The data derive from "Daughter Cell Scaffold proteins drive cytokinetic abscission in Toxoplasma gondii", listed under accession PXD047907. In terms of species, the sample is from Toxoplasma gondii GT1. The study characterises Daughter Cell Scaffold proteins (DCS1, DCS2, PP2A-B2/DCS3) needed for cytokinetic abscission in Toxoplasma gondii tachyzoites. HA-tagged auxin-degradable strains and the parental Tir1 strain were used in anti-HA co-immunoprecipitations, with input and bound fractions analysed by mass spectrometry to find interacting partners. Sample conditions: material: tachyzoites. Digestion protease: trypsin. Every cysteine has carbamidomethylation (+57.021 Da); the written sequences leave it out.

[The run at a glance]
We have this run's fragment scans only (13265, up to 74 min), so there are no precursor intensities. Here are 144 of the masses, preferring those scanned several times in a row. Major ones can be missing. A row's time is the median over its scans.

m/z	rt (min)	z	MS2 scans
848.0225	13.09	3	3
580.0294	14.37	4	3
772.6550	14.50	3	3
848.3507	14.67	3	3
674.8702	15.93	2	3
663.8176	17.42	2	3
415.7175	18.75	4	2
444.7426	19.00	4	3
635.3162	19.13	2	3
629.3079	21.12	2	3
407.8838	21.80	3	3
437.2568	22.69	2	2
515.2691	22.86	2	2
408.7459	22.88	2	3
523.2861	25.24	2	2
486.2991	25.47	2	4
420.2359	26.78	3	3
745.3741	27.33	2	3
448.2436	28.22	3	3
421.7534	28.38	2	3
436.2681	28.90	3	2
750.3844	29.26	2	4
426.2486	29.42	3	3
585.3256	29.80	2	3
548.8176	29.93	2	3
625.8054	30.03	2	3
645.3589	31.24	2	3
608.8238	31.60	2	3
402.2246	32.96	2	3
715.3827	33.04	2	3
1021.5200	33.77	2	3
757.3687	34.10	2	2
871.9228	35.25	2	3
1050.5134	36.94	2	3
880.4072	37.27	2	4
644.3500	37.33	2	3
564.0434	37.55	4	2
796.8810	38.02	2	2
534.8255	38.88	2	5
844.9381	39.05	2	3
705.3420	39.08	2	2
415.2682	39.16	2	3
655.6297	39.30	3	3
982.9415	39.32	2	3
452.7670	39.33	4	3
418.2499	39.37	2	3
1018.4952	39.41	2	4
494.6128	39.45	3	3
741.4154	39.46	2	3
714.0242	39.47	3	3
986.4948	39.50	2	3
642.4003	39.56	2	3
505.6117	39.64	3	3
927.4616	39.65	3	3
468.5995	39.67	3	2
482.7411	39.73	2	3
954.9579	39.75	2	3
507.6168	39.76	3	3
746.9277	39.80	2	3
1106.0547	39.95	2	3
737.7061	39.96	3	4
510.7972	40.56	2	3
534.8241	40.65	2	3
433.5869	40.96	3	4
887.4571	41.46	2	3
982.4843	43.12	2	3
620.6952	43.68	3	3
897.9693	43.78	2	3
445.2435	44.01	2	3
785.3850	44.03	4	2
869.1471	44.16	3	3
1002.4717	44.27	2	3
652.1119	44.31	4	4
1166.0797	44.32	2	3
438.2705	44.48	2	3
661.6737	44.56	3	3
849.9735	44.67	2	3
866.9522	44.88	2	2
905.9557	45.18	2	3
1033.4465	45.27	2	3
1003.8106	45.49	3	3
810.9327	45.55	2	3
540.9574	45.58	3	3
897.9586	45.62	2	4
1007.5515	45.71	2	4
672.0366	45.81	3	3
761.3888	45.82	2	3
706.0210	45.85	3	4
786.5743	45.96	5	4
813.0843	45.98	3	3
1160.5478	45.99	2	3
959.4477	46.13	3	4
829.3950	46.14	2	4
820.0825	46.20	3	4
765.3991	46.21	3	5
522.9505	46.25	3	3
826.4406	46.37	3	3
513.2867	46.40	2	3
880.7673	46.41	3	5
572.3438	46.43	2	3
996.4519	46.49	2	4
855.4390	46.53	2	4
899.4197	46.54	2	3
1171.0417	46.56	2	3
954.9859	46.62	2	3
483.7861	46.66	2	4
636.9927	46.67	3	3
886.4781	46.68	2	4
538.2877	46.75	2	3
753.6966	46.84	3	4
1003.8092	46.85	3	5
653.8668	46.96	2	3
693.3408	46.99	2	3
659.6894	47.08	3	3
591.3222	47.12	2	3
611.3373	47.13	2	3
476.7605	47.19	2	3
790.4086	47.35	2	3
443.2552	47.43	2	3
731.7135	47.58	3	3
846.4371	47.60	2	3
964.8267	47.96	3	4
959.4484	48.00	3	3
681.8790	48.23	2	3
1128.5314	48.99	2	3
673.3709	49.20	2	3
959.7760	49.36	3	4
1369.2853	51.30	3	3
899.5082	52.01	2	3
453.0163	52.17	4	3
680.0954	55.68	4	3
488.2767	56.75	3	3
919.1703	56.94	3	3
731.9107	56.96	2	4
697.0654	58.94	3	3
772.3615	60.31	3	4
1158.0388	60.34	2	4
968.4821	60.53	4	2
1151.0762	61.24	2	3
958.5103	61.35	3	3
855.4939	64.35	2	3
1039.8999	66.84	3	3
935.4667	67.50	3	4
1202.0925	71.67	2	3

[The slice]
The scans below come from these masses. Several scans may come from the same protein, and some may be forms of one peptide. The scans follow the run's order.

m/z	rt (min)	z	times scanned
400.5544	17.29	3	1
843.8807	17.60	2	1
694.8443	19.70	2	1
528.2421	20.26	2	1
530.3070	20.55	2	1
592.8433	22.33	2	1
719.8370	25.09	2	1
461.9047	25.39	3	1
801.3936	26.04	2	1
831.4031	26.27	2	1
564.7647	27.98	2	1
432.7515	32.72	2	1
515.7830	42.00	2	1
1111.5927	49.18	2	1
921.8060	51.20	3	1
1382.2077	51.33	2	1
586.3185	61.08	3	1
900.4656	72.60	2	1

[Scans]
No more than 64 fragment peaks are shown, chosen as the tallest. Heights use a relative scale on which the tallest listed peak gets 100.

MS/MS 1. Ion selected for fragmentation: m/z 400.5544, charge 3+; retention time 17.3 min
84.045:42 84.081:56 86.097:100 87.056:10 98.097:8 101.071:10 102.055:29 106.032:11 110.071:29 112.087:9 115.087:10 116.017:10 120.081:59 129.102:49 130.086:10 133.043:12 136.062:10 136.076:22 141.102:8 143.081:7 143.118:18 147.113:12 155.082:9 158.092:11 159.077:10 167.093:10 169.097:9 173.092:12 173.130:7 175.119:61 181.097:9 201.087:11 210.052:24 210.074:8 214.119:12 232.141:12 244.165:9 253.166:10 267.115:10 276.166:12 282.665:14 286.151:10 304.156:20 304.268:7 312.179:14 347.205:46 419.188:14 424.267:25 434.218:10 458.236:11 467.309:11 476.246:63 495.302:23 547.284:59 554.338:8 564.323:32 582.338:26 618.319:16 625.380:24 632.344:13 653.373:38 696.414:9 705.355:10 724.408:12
Suggested sequence: RPGLASAAEATR
Reliability: confident
Fragment assignments: 84.045 = imm. E-H2O; 86.097 = imm. L/I; 102.055 = imm. E; 112.087 = imm. R-NH3; 115.087 = int(AA-CO); 143.081 = int(AA); 155.082 = int(PG); 158.092 = y1-NH3; 159.077 = int(AS); 173.092 = int(AT); 175.119 = y1; 201.087 = int(AE); 276.166 = y2; 282.665 = b6-H2O^2+; 347.205 = y3; 424.267 = b4; 458.236 = y4-H2O; 467.309 = a5; 476.246 = y4; 495.302 = b5; 547.284 = y5; 554.338 = a6; 564.323 = b6-H2O; 582.338 = b6; 618.319 = y6; 625.380 = a7; 653.373 = b7; 696.414 = a8; 705.355 = y7; 724.408 = b8

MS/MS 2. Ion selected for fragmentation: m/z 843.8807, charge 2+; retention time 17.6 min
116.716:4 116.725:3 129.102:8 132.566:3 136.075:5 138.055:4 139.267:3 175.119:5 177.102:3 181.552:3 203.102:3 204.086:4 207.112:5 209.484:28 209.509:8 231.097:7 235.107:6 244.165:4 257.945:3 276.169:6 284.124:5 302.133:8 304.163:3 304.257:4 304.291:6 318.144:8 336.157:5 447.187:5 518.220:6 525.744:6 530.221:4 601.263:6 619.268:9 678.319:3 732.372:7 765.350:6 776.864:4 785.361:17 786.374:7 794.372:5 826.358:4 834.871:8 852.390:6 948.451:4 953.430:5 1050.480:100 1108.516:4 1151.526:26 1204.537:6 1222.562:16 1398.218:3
Suggested sequence: YATEATPTSSNSASGSR
Reliability: confident
Fragment assignments: 136.075 = imm. Y; 175.119 = y1; 203.102 = int(TE-CO); 207.112 = a2; 231.097 = int(TE); 235.107 = b2; 284.124 = int(ATE-H2O); 302.133 = int(ATE); 318.144 = b3-H2O; 336.157 = b3; 447.187 = b4-H2O; 518.220 = b5-H2O; 525.744 = y11^2+; 619.268 = b6-H2O; 678.319 = y7; 765.350 = y8; 834.871 = parent-H2O^2+; 852.390 = y9; 953.430 = y10; 1050.480 = y11; 1151.526 = y12; 1222.562 = y13

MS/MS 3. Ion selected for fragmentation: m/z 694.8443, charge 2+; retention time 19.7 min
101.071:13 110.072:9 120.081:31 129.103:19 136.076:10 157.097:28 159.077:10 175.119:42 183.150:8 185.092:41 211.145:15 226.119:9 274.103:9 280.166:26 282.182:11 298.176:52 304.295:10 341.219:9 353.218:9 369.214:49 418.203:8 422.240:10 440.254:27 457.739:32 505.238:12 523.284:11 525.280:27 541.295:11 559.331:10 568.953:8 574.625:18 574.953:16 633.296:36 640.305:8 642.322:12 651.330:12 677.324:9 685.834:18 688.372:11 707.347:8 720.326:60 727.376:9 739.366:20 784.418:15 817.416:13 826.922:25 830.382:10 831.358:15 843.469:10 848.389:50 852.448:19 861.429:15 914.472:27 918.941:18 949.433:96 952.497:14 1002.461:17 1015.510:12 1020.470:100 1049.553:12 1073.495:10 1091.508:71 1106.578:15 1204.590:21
Suggested sequence: SPLAATQSGASAGDR
Reliability: confident
Fragment assignments: 101.071 = imm. Q; 157.097 = a2; 159.077 = int(AS); 175.119 = y1; 183.150 = int(PL-CO); 185.092 = b2; 211.145 = int(PL); 280.166 = b3-H2O; 282.182 = int(PLA); 298.176 = b3; 341.219 = a4; 353.218 = int(PLAA); 369.214 = b4; 418.203 = y4; 422.240 = b5-H2O; 440.254 = b5; 505.238 = y5; 523.284 = b6-H2O; 541.295 = b6; 633.296 = y7; 642.322 = y14-H2O^2+; 651.330 = y14^2+; 685.834 = parent-H2O^2+; 720.326 = y8; 739.366 = b8-NH3; 830.382 = y9-H2O; 831.358 = y9-NH3; 848.389 = y9; 949.433 = y10; 1002.461 = y11-H2O; 1020.470 = y11; 1073.495 = y12-H2O; 1091.508 = y12; 1204.590 = y13

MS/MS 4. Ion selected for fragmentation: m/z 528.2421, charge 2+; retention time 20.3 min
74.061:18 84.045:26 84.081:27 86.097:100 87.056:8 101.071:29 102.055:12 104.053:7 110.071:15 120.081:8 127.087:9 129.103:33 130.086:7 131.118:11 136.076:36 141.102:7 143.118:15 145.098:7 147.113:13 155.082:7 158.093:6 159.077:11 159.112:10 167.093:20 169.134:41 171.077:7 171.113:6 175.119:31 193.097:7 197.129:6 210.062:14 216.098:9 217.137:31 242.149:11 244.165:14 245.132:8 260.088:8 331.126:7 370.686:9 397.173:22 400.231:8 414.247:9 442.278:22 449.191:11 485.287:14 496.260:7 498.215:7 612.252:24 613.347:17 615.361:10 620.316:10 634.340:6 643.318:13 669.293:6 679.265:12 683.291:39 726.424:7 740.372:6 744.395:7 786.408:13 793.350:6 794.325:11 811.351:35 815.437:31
Suggested sequence: LMQAYCNR
Reliability: confident
Fragment assignments: 84.045 = imm. Q-NH3; 86.097 = imm. L/I; 87.056 = imm. N; 101.071 = imm. Q; 104.053 = imm. M; 136.076 = imm. Y; 158.093 = y1-NH3; 175.119 = y1; 217.137 = a2; 245.132 = b2; 449.191 = y3; 612.252 = y4; 683.291 = y5; 794.325 = y6-NH3; 811.351 = y6

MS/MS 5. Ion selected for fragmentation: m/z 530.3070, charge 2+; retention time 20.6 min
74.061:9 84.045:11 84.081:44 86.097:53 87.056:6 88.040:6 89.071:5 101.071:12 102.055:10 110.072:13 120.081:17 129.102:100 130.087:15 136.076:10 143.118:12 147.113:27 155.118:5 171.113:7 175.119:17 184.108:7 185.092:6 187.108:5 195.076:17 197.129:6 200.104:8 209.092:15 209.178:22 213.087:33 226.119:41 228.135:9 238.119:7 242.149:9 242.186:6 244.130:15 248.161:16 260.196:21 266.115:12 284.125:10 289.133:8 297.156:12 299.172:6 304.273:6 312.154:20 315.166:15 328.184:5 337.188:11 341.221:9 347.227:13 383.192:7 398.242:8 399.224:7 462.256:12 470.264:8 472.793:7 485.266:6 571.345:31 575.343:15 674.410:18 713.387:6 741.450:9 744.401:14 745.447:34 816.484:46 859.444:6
Suggested sequence: DKAAVIDVTK
Reliability: confident
Fragment assignments: 74.061 = imm. T; 84.081 = imm. K-NH3; 86.097 = imm. L/I; 88.040 = a1; 129.102 = y1-H2O; 130.087 = y1-NH3; 147.113 = y1; 226.119 = b2-H2O; 242.149 = int(AAV); 244.130 = b2; 248.161 = y2; 297.156 = b3-H2O; 315.166 = b3; 328.184 = int(VID); 347.227 = y3; 399.224 = int(AVID); 462.256 = y4; 472.793 = y9^2+; 575.343 = y5; 674.410 = y6; 713.387 = b7; 745.447 = y7; 816.484 = y8

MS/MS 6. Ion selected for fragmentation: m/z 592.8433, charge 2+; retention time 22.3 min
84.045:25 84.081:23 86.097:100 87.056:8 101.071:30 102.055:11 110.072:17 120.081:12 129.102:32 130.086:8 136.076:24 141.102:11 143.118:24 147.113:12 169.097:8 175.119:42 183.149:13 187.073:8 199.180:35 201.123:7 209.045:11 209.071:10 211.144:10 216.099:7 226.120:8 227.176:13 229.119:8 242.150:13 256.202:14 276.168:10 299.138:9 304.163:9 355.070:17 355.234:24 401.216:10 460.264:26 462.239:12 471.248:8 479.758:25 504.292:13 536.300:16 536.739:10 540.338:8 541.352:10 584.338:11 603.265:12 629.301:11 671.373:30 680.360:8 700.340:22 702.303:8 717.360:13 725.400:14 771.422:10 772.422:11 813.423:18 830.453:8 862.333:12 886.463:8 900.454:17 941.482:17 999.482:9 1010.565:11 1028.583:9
Suggested sequence: LIQLAADRER
Reliability: confident
Fragment assignments: 84.045 = imm. E-H2O; 86.097 = imm. L/I; 101.071 = imm. Q; 102.055 = imm. E; 175.119 = y1; 187.073 = int(AD); 199.180 = a2; 227.176 = b2; 242.150 = int(IQ); 304.163 = y2; 355.234 = b3; 460.264 = y3; 471.248 = y8-NH3^2+; 479.758 = y8^2+; 536.300 = y9^2+; 629.301 = y5-NH3; 700.340 = y6-NH3; 717.360 = y6; 813.423 = y7-NH3; 830.453 = y7; 941.482 = y8-NH3; 1010.565 = b9

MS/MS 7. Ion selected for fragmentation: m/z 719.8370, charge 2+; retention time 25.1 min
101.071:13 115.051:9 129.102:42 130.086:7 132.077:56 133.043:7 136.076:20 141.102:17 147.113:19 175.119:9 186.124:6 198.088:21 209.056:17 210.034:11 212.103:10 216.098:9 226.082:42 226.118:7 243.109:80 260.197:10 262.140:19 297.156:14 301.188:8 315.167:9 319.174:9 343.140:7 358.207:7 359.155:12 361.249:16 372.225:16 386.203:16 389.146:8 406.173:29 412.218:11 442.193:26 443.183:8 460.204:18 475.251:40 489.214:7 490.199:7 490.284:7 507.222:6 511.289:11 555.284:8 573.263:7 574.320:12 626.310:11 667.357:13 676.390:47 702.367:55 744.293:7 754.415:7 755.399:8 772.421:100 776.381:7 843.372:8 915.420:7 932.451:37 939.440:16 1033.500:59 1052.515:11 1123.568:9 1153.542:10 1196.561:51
Suggested sequence: NQYTCPTVNVDK
Reliability: confident
Fragment assignments: 101.071 = imm. Q; 129.102 = y1-H2O; 130.086 = y1-NH3; 133.043 = imm. C(cam); 136.076 = imm. Y; 147.113 = y1; 226.082 = b2-NH3; 243.109 = b2; 262.140 = y2; 297.156 = int(TVN-H2O); 315.167 = int(TVN); 389.146 = b3-NH3; 406.173 = b3; 412.218 = int(PTVN); 475.251 = y4; 489.214 = b4-H2O; 490.199 = b4-NH3; 507.222 = b4; 511.289 = int(PTVNV); 574.320 = y5; 754.415 = y7-H2O; 755.399 = y7-NH3; 772.421 = y7; 915.420 = y8-NH3; 932.451 = y8; 1033.500 = y9; 1196.561 = y10

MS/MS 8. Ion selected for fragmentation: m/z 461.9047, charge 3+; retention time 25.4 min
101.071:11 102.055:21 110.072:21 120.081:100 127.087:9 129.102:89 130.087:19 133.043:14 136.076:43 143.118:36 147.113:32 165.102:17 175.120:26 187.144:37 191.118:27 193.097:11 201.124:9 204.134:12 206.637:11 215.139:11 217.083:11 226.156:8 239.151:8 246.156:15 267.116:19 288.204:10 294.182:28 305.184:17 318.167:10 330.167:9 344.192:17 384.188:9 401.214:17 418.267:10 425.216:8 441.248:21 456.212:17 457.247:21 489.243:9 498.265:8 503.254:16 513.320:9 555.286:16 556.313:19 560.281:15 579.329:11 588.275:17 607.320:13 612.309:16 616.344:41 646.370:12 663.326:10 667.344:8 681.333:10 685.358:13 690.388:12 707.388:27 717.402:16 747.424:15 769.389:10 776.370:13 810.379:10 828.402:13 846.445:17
Suggested sequence: VRSPDGSEVYFK
Reliability: confident
Fragment assignments: 102.055 = imm. E; 120.081 = b2-NH3^2+; 129.102 = y1-H2O; 130.087 = y1-NH3; 136.076 = imm. Y; 147.113 = y1; 239.151 = b2-NH3; 294.182 = y2; 457.247 = y3; 555.286 = b5; 556.313 = y4; 612.309 = b6; 667.344 = y5-H2O; 681.333 = b7-H2O; 685.358 = y5; 810.379 = b8-H2O

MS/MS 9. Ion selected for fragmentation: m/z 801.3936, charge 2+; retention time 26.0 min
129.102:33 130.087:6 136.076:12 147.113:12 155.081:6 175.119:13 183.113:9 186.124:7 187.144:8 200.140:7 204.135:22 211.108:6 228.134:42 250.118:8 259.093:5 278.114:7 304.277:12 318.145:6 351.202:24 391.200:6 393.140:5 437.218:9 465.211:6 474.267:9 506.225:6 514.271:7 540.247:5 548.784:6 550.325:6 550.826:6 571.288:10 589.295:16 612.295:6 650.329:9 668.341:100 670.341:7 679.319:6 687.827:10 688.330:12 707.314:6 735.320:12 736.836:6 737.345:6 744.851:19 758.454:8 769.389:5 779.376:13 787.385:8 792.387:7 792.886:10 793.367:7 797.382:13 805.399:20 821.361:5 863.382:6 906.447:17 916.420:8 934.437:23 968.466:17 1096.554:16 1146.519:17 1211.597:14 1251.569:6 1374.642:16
Suggested sequence: INYDKYHPGYFGK
Reliability: confident
Fragment assignments: 129.102 = y1-H2O; 130.087 = y1-NH3; 136.076 = imm. Y; 147.113 = y1; 155.081 = int(PG); 186.124 = y2-H2O; 200.140 = a2; 204.135 = y2; 211.108 = b2-NH3; 228.134 = b2; 250.118 = int(NY-CO); 278.114 = int(NY); 318.145 = int(PGY); 351.202 = y3; 391.200 = b3; 393.140 = int(NYD); 465.211 = int(PGYF); 506.225 = b4; 514.271 = y4; 548.784 = y9^2+; 571.288 = y5; 668.341 = y6; 679.319 = y11-NH3^2+; 687.827 = y11^2+; 688.330 = y11^2+ iso1; 744.851 = y12^2+; 769.389 = a6; 779.376 = b6-H2O; 792.387 = parent-H2O^2+; 792.886 = parent-NH3^2+; 797.382 = b6; 805.399 = y7; 906.447 = a7; 916.420 = b7-H2O; 934.437 = b7; 968.466 = y8; 1096.554 = y9; 1211.597 = y10; 1251.569 = b10; 1374.642 = y11

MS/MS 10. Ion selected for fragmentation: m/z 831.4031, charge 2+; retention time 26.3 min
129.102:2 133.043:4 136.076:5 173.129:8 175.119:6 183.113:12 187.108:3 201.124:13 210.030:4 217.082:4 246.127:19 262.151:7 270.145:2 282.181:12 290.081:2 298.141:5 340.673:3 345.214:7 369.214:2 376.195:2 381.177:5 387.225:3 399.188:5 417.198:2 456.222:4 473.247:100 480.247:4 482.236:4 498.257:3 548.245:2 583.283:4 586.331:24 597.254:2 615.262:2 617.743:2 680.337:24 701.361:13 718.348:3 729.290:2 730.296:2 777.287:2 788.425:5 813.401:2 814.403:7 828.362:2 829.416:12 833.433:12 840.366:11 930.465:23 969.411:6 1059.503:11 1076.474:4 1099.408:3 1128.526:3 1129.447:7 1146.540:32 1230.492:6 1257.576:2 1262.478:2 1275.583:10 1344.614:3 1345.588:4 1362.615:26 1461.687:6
Suggested sequence: VTVSESETQDIPNSR
Reliability: confident
Fragment assignments: 173.129 = a2; 175.119 = y1; 183.113 = b2-H2O; 187.108 = int(VS); 201.124 = b2; 217.082 = int(SE); 262.151 = y2; 282.181 = b3-H2O; 369.214 = b4-H2O; 376.195 = y3; 387.225 = b4; 417.198 = int(TVSE); 456.222 = y4-NH3; 473.247 = y4; 498.257 = b5-H2O; 586.331 = y5; 701.361 = y6; 829.416 = y7; 930.465 = y8; 1059.503 = y9; 1076.474 = b10; 1128.526 = y10-H2O; 1146.540 = y10; 1257.576 = y11-H2O; 1275.583 = y11; 1344.614 = y12-H2O; 1345.588 = y12-NH3; 1362.615 = y12; 1461.687 = y13
Further peaks fit a co-eluting peptide: CIDDASHENGYTCECPTGYSR, charge 3, m/z 831.33; its peaks: 482.236 = y4; 583.283 = y5; 680.337 = y6; 840.366 = y7; 969.411 = y8; 1099.408 = b10; 1129.447 = y9; 1230.492 = y10; 1262.478 = b11

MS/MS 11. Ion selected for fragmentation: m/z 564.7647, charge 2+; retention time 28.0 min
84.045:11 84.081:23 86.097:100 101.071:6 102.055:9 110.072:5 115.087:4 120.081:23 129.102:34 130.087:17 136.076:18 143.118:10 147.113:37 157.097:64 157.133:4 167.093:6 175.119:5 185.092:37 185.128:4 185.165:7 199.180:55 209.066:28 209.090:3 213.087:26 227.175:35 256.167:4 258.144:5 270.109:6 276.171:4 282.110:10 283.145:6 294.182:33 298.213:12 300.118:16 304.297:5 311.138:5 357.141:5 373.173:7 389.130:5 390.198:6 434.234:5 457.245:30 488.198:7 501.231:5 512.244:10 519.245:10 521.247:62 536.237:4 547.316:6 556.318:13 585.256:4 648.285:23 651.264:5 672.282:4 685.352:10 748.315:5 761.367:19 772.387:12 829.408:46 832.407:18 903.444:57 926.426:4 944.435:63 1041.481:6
Compared with scan 8, the neutral mass is about 255.18 Da lighter. Recurring here: that scan's y1, y2, y3, y4 and y5. Shifted by that mass: that scan's b6 to 357.141 (b4 here).
Suggested sequence: SPDGSEVYFK
Reliability: confident
Fragment assignments: 84.045 = imm. E-H2O; 84.081 = imm. K-NH3; 102.055 = imm. E; 120.081 = imm. F; 129.102 = y1-H2O; 130.087 = y1-NH3; 136.076 = imm. Y; 147.113 = y1; 157.097 = a2; 185.092 = b2; 213.087 = int(PD); 270.109 = int(PDG); 276.171 = y2-H2O; 282.110 = b3-H2O; 283.145 = int(YF-CO); 294.182 = y2; 300.118 = b3; 311.138 = int(YF); 357.141 = b4; 373.173 = int(GSEV); 389.130 = int(DGSE); 457.245 = y3; 512.244 = y9-H2O^2+; 521.247 = y9^2+; 556.318 = y4; 672.282 = b7; 685.352 = y5; 772.387 = y6; 829.408 = y7; 926.426 = y8-H2O; 944.435 = y8; 1041.481 = y9
Further peaks fit a co-eluting peptide: LLAAIEENEK, charge 2, m/z 565.31; its peaks: 227.175 = b2; 298.213 = b3; 390.198 = y3; 519.245 = y4; 648.285 = y5; 761.367 = y6; 832.407 = y7; 903.444 = y8

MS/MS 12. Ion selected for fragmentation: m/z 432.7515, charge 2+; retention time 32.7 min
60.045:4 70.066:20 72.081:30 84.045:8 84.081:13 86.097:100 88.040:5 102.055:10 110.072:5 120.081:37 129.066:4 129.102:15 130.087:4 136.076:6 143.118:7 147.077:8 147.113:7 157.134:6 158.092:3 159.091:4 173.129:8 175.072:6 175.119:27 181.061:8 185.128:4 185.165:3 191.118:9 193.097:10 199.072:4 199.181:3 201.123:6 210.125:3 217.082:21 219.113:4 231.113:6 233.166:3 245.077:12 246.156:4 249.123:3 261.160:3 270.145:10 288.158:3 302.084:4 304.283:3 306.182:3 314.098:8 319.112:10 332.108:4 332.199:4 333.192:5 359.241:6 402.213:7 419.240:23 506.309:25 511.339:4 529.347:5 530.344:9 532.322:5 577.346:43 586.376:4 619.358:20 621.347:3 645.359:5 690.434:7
Suggested sequence: SSIAFLAR
Reliability: confident
Fragment assignments: 60.045 = a1; 86.097 = imm. L/I; 120.081 = imm. F; 147.077 = a2; 157.134 = int(IA-CO); 158.092 = y1-NH3; 173.129 = int(SI-CO); 175.072 = b2; 175.119 = y1; 185.128 = int(IA); 191.118 = int(AF-CO); 201.123 = int(SI); 219.113 = int(AF); 233.166 = int(FL-CO); 246.156 = y2; 261.160 = int(FL); 270.145 = b3-H2O; 288.158 = b3; 332.199 = int(IAF); 359.241 = y3; 506.309 = y4; 577.346 = y5; 690.434 = y6

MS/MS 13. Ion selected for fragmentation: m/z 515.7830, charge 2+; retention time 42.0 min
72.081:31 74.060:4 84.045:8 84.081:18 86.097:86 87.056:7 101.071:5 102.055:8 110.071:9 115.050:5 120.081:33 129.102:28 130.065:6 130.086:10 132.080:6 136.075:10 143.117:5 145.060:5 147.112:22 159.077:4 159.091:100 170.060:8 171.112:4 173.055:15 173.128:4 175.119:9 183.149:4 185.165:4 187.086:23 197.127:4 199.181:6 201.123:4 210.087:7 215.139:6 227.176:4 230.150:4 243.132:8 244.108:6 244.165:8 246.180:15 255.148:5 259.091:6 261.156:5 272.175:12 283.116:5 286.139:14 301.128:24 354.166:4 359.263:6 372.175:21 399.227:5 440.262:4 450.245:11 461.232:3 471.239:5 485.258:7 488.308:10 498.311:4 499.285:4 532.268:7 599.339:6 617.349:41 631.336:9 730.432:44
Suggested sequence: GGWIEEIVK
Reliability: confident
Fragment assignments: 72.081 = imm. V; 84.045 = imm. E-H2O; 84.081 = imm. K-NH3; 86.097 = imm. L/I; 87.056 = a2; 102.055 = imm. E; 115.050 = b2; 129.102 = y1-H2O; 130.086 = y1-NH3; 147.112 = y1; 159.091 = imm. W; 215.139 = int(IE-CO); 243.132 = int(IE); 244.108 = int(GW); 246.180 = y2; 259.091 = int(EE); 283.116 = b3-H2O; 301.128 = b3; 354.166 = int(IEE-H2O); 359.263 = y3; 372.175 = int(IEE); 450.245 = y7-NH3^2+; 485.258 = int(IEEI); 488.308 = y4; 599.339 = y5-H2O; 617.349 = y5; 730.432 = y6

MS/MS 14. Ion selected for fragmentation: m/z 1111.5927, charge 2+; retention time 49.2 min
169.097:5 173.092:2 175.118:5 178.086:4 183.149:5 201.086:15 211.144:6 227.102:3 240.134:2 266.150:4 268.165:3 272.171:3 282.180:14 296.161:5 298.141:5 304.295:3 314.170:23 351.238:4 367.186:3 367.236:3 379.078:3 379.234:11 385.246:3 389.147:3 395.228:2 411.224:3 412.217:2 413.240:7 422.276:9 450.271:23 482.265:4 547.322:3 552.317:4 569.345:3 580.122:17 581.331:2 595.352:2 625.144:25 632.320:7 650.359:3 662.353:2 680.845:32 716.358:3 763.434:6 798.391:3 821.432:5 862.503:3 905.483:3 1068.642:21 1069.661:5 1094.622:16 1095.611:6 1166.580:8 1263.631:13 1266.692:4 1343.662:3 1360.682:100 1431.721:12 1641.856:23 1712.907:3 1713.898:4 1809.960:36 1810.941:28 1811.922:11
Suggested sequence: EALVPAPLAPPPSALSAFSSSGR
Reliability: fairly confident
Fragment assignments: 169.097 = int(PA); 173.092 = a2; 175.118 = y1; 183.149 = int(PL-CO); 201.086 = b2; 211.144 = int(PL); 266.150 = int(PAP); 268.165 = int(VPA); 282.180 = int(APL); 296.161 = b3-H2O; 314.170 = b3; 379.234 = int(PAPL); 385.246 = a4; 395.228 = b4-H2O; 413.240 = b4; 450.271 = int(PAPLA); 547.322 = int(PAPLAP); 581.331 = b6; 632.320 = y13^2+; 680.845 = y14^2+; 716.358 = y15^2+; 821.432 = y17^2+; 862.503 = b9; 905.483 = y19^2+; 1166.580 = y12; 1263.631 = y13; 1343.662 = y14-NH3; 1360.682 = y14; 1431.721 = y15; 1641.856 = y17; 1712.907 = y18; 1713.898 = y18 iso1; 1809.960 = y19

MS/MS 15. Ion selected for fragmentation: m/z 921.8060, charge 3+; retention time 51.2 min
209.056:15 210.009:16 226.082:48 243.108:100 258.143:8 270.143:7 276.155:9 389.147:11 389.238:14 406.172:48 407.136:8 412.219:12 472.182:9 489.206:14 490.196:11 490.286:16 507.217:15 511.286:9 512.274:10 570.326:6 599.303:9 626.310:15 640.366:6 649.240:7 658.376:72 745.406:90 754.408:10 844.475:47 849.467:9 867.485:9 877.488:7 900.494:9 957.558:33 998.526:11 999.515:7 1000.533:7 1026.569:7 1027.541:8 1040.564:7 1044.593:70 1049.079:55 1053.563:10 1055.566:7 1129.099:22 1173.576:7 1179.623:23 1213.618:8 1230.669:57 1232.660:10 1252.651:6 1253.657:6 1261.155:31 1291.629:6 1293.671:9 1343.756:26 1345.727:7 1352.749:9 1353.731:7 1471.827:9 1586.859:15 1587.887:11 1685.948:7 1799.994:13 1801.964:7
Relative to scan 7, this peptide measures about 1324.74 Da heavier. The peaks in common include scan 7's b2, b3 and b4. Shifted by that mass: that scan's y2 to 1586.859 (y14 here), y4 to 1799.994 (y16 here).
Suggested sequence: NQYTCPTVNVDKLWSLVSPATLEK
Reliability: confident
Fragment assignments: 226.082 = b2-NH3; 243.108 = b2; 258.143 = y2-H2O; 270.143 = int(PAT); 276.155 = y2; 389.147 = b3-NH3; 389.238 = y3; 406.172 = b3; 412.219 = int(PTVN); 489.206 = b4-H2O; 490.196 = b4-NH3; 490.286 = y4; 507.217 = b4; 511.286 = int(PTVNV); 512.274 = int(PATLE); 626.310 = int(PTVNVD); 640.366 = y6-H2O; 649.240 = b5-H2O; 658.376 = y6; 745.406 = y7; 844.475 = y8; 900.494 = y16^2+; 957.558 = y9; 1026.569 = y10-H2O; 1040.564 = y19-NH3^2+; 1044.593 = y10; 1049.079 = y19^2+; 1129.099 = y20^2+; 1179.623 = y21^2+; 1230.669 = y11; 1252.651 = y22-NH3^2+; 1261.155 = y22^2+; 1343.756 = y12; 1586.859 = y14; 1685.948 = y15; 1799.994 = y16

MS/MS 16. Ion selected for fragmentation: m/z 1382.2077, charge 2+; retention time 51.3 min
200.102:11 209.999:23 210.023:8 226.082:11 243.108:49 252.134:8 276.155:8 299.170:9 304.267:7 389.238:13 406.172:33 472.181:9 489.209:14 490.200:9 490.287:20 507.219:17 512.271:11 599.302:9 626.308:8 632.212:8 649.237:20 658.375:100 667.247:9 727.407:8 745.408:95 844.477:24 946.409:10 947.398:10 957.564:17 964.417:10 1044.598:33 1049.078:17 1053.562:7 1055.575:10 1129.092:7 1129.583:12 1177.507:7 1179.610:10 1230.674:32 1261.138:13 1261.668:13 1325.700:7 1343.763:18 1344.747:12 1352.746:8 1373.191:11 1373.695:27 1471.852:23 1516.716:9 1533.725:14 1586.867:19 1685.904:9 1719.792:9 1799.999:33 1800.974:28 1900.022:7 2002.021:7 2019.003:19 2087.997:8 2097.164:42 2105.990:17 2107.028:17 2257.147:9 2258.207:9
Same neutral mass as scan 15, in a different charge state and at about the same time. Recurring here: scan 15's y11, y12, y14, y16, y19^2+, y20^2+, y21^2+ and y22^2+.
Suggested sequence: NQYTCPTVNVDKLWSLVSPATLEK
Reliability: confident
Fragment assignments: 226.082 = b2-NH3; 243.108 = b2; 276.155 = y2; 389.238 = y3; 406.172 = b3; 489.209 = b4-H2O; 490.200 = b4-NH3; 490.287 = y4; 507.219 = b4; 512.271 = int(PATLE); 649.237 = b5-H2O; 658.375 = y6; 667.247 = b5; 727.407 = y7-H2O; 745.408 = y7; 844.477 = y8; 946.409 = b8-H2O; 947.398 = b8-NH3; 957.564 = y9; 964.417 = b8; 1044.598 = y10; 1049.078 = y19^2+; 1129.092 = y20^2+; 1177.507 = b10; 1179.610 = y21^2+; 1230.674 = y11; 1261.138 = y22^2+; 1343.763 = y12; 1373.191 = parent-H2O^2+; 1373.695 = parent-NH3^2+; 1471.852 = y13; 1516.716 = b13-NH3; 1533.725 = b13; 1586.867 = y14; 1719.792 = b14; 1799.999 = y16; 2019.003 = b17; 2087.997 = b18-H2O; 2097.164 = y19; 2257.147 = y20

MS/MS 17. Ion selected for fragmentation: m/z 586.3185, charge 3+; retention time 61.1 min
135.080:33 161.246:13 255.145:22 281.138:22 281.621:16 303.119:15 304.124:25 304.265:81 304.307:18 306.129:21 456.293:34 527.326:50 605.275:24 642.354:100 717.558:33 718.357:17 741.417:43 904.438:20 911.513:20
Suggested sequence: SPCFLLQGLVDALAPR
Reliability: fairly confident
Fragment assignments: 255.145 = y2-NH3; 456.293 = y4; 527.326 = y5; 605.275 = b5; 642.354 = y6; 718.357 = b6; 741.417 = y7

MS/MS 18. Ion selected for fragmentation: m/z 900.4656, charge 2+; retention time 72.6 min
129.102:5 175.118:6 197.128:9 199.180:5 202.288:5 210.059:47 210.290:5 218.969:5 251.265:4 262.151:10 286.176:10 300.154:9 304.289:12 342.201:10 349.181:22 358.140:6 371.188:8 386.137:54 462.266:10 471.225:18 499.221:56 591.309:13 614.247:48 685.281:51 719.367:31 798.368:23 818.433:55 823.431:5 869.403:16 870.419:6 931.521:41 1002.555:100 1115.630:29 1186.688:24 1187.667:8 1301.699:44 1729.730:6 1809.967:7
Suggested sequence: not identified

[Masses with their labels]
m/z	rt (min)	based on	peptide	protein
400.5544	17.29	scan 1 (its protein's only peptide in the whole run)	RPGLASAAEATR	TATA element modulatory factor 1 TATA binding domain-containing protein (S7UYK8) (rests on one peptide)
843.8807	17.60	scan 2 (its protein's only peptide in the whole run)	YATEATPTSSNSASGSR	RbAp48 (S7UGS1) (rests on one peptide)
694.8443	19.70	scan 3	SPLAATQSGASAGDR	Protein phosphatase 2C domain-containing protein (S7W4N8)
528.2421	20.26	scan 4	LMQAYCNR	Putative small ubiquitin family modifier (A0A125YUS7)
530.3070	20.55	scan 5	DKAAVIDVTK	Ribosomal protein RPL27A (A0A125YTM1)
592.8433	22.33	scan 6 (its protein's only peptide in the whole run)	LIQLAADRER	Putative 60S ribosomal protein L7a (A0A125YHF8) (rests on one peptide)
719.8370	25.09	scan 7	NQYTCPTVNVDK	Ribosomal protein RPL27A (A0A125YTM1)
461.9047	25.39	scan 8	VRSPDGSEVYFK	Putative small ubiquitin family modifier (A0A125YUS7)
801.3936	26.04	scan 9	INYDKYHPGYFGK	Ribosomal protein RPL27A (A0A125YTM1)
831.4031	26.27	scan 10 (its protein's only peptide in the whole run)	VTVSESETQDIPNSR	DUF866 domain-containing protein (A0A125YHD5) (rests on one peptide)
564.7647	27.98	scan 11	SPDGSEVYFK	Putative small ubiquitin family modifier (A0A125YUS7)
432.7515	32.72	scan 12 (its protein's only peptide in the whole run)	SSIAFLAR	RNA-splicing ligase RtcB homolog (A0A125YNQ4) (rests on one peptide)
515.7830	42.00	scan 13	GGWIEEIVK	Small-subunit processome Utp12 domain-containing protein (S7W3Y0)
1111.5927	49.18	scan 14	EALVPAPLAPPPSALSAFSSSGR	Small-subunit processome Utp12 domain-containing protein (S7W3Y0)
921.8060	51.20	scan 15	NQYTCPTVNVDKLWSLVSPATLEK	Ribosomal protein RPL27A (A0A125YTM1)
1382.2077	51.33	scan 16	NQYTCPTVNVDKLWSLVSPATLEK	Ribosomal protein RPL27A (A0A125YTM1)
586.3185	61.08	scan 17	SPCFLLQGLVDALAPR	Protein phosphatase 2C domain-containing protein (S7W4N8)
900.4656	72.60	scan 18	unlabelled	-

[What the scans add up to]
- Scans 3 and 17: 2 peptides of Protein phosphatase 2C domain-containing protein (TGGT1_224240, S7W4N8). These scans cover residues 327-342 and 1095-1109 of its 1147 residues.
- Scans 4, 8 and 11: 3 peptides of Putative small ubiquitin family modifier (TGGT1_266460, A0A125YUS7). These scans cover residues 19-30 and 40-47 of its 91 residues.
- Scans 5, 7, 9, 15 and 16: 4 peptides of Ribosomal protein RPL27A (TGGT1_310490, A0A125YTM1). These scans cover residues 43-55, 66-89 and 95-104 of its 147 residues.
- Scans 13 and 14: 2 peptides of Small-subunit processome Utp12 domain-containing protein (TGGT1_203370, S7W3Y0). These scans cover residues 11-33 and 689-697 of its 774 residues.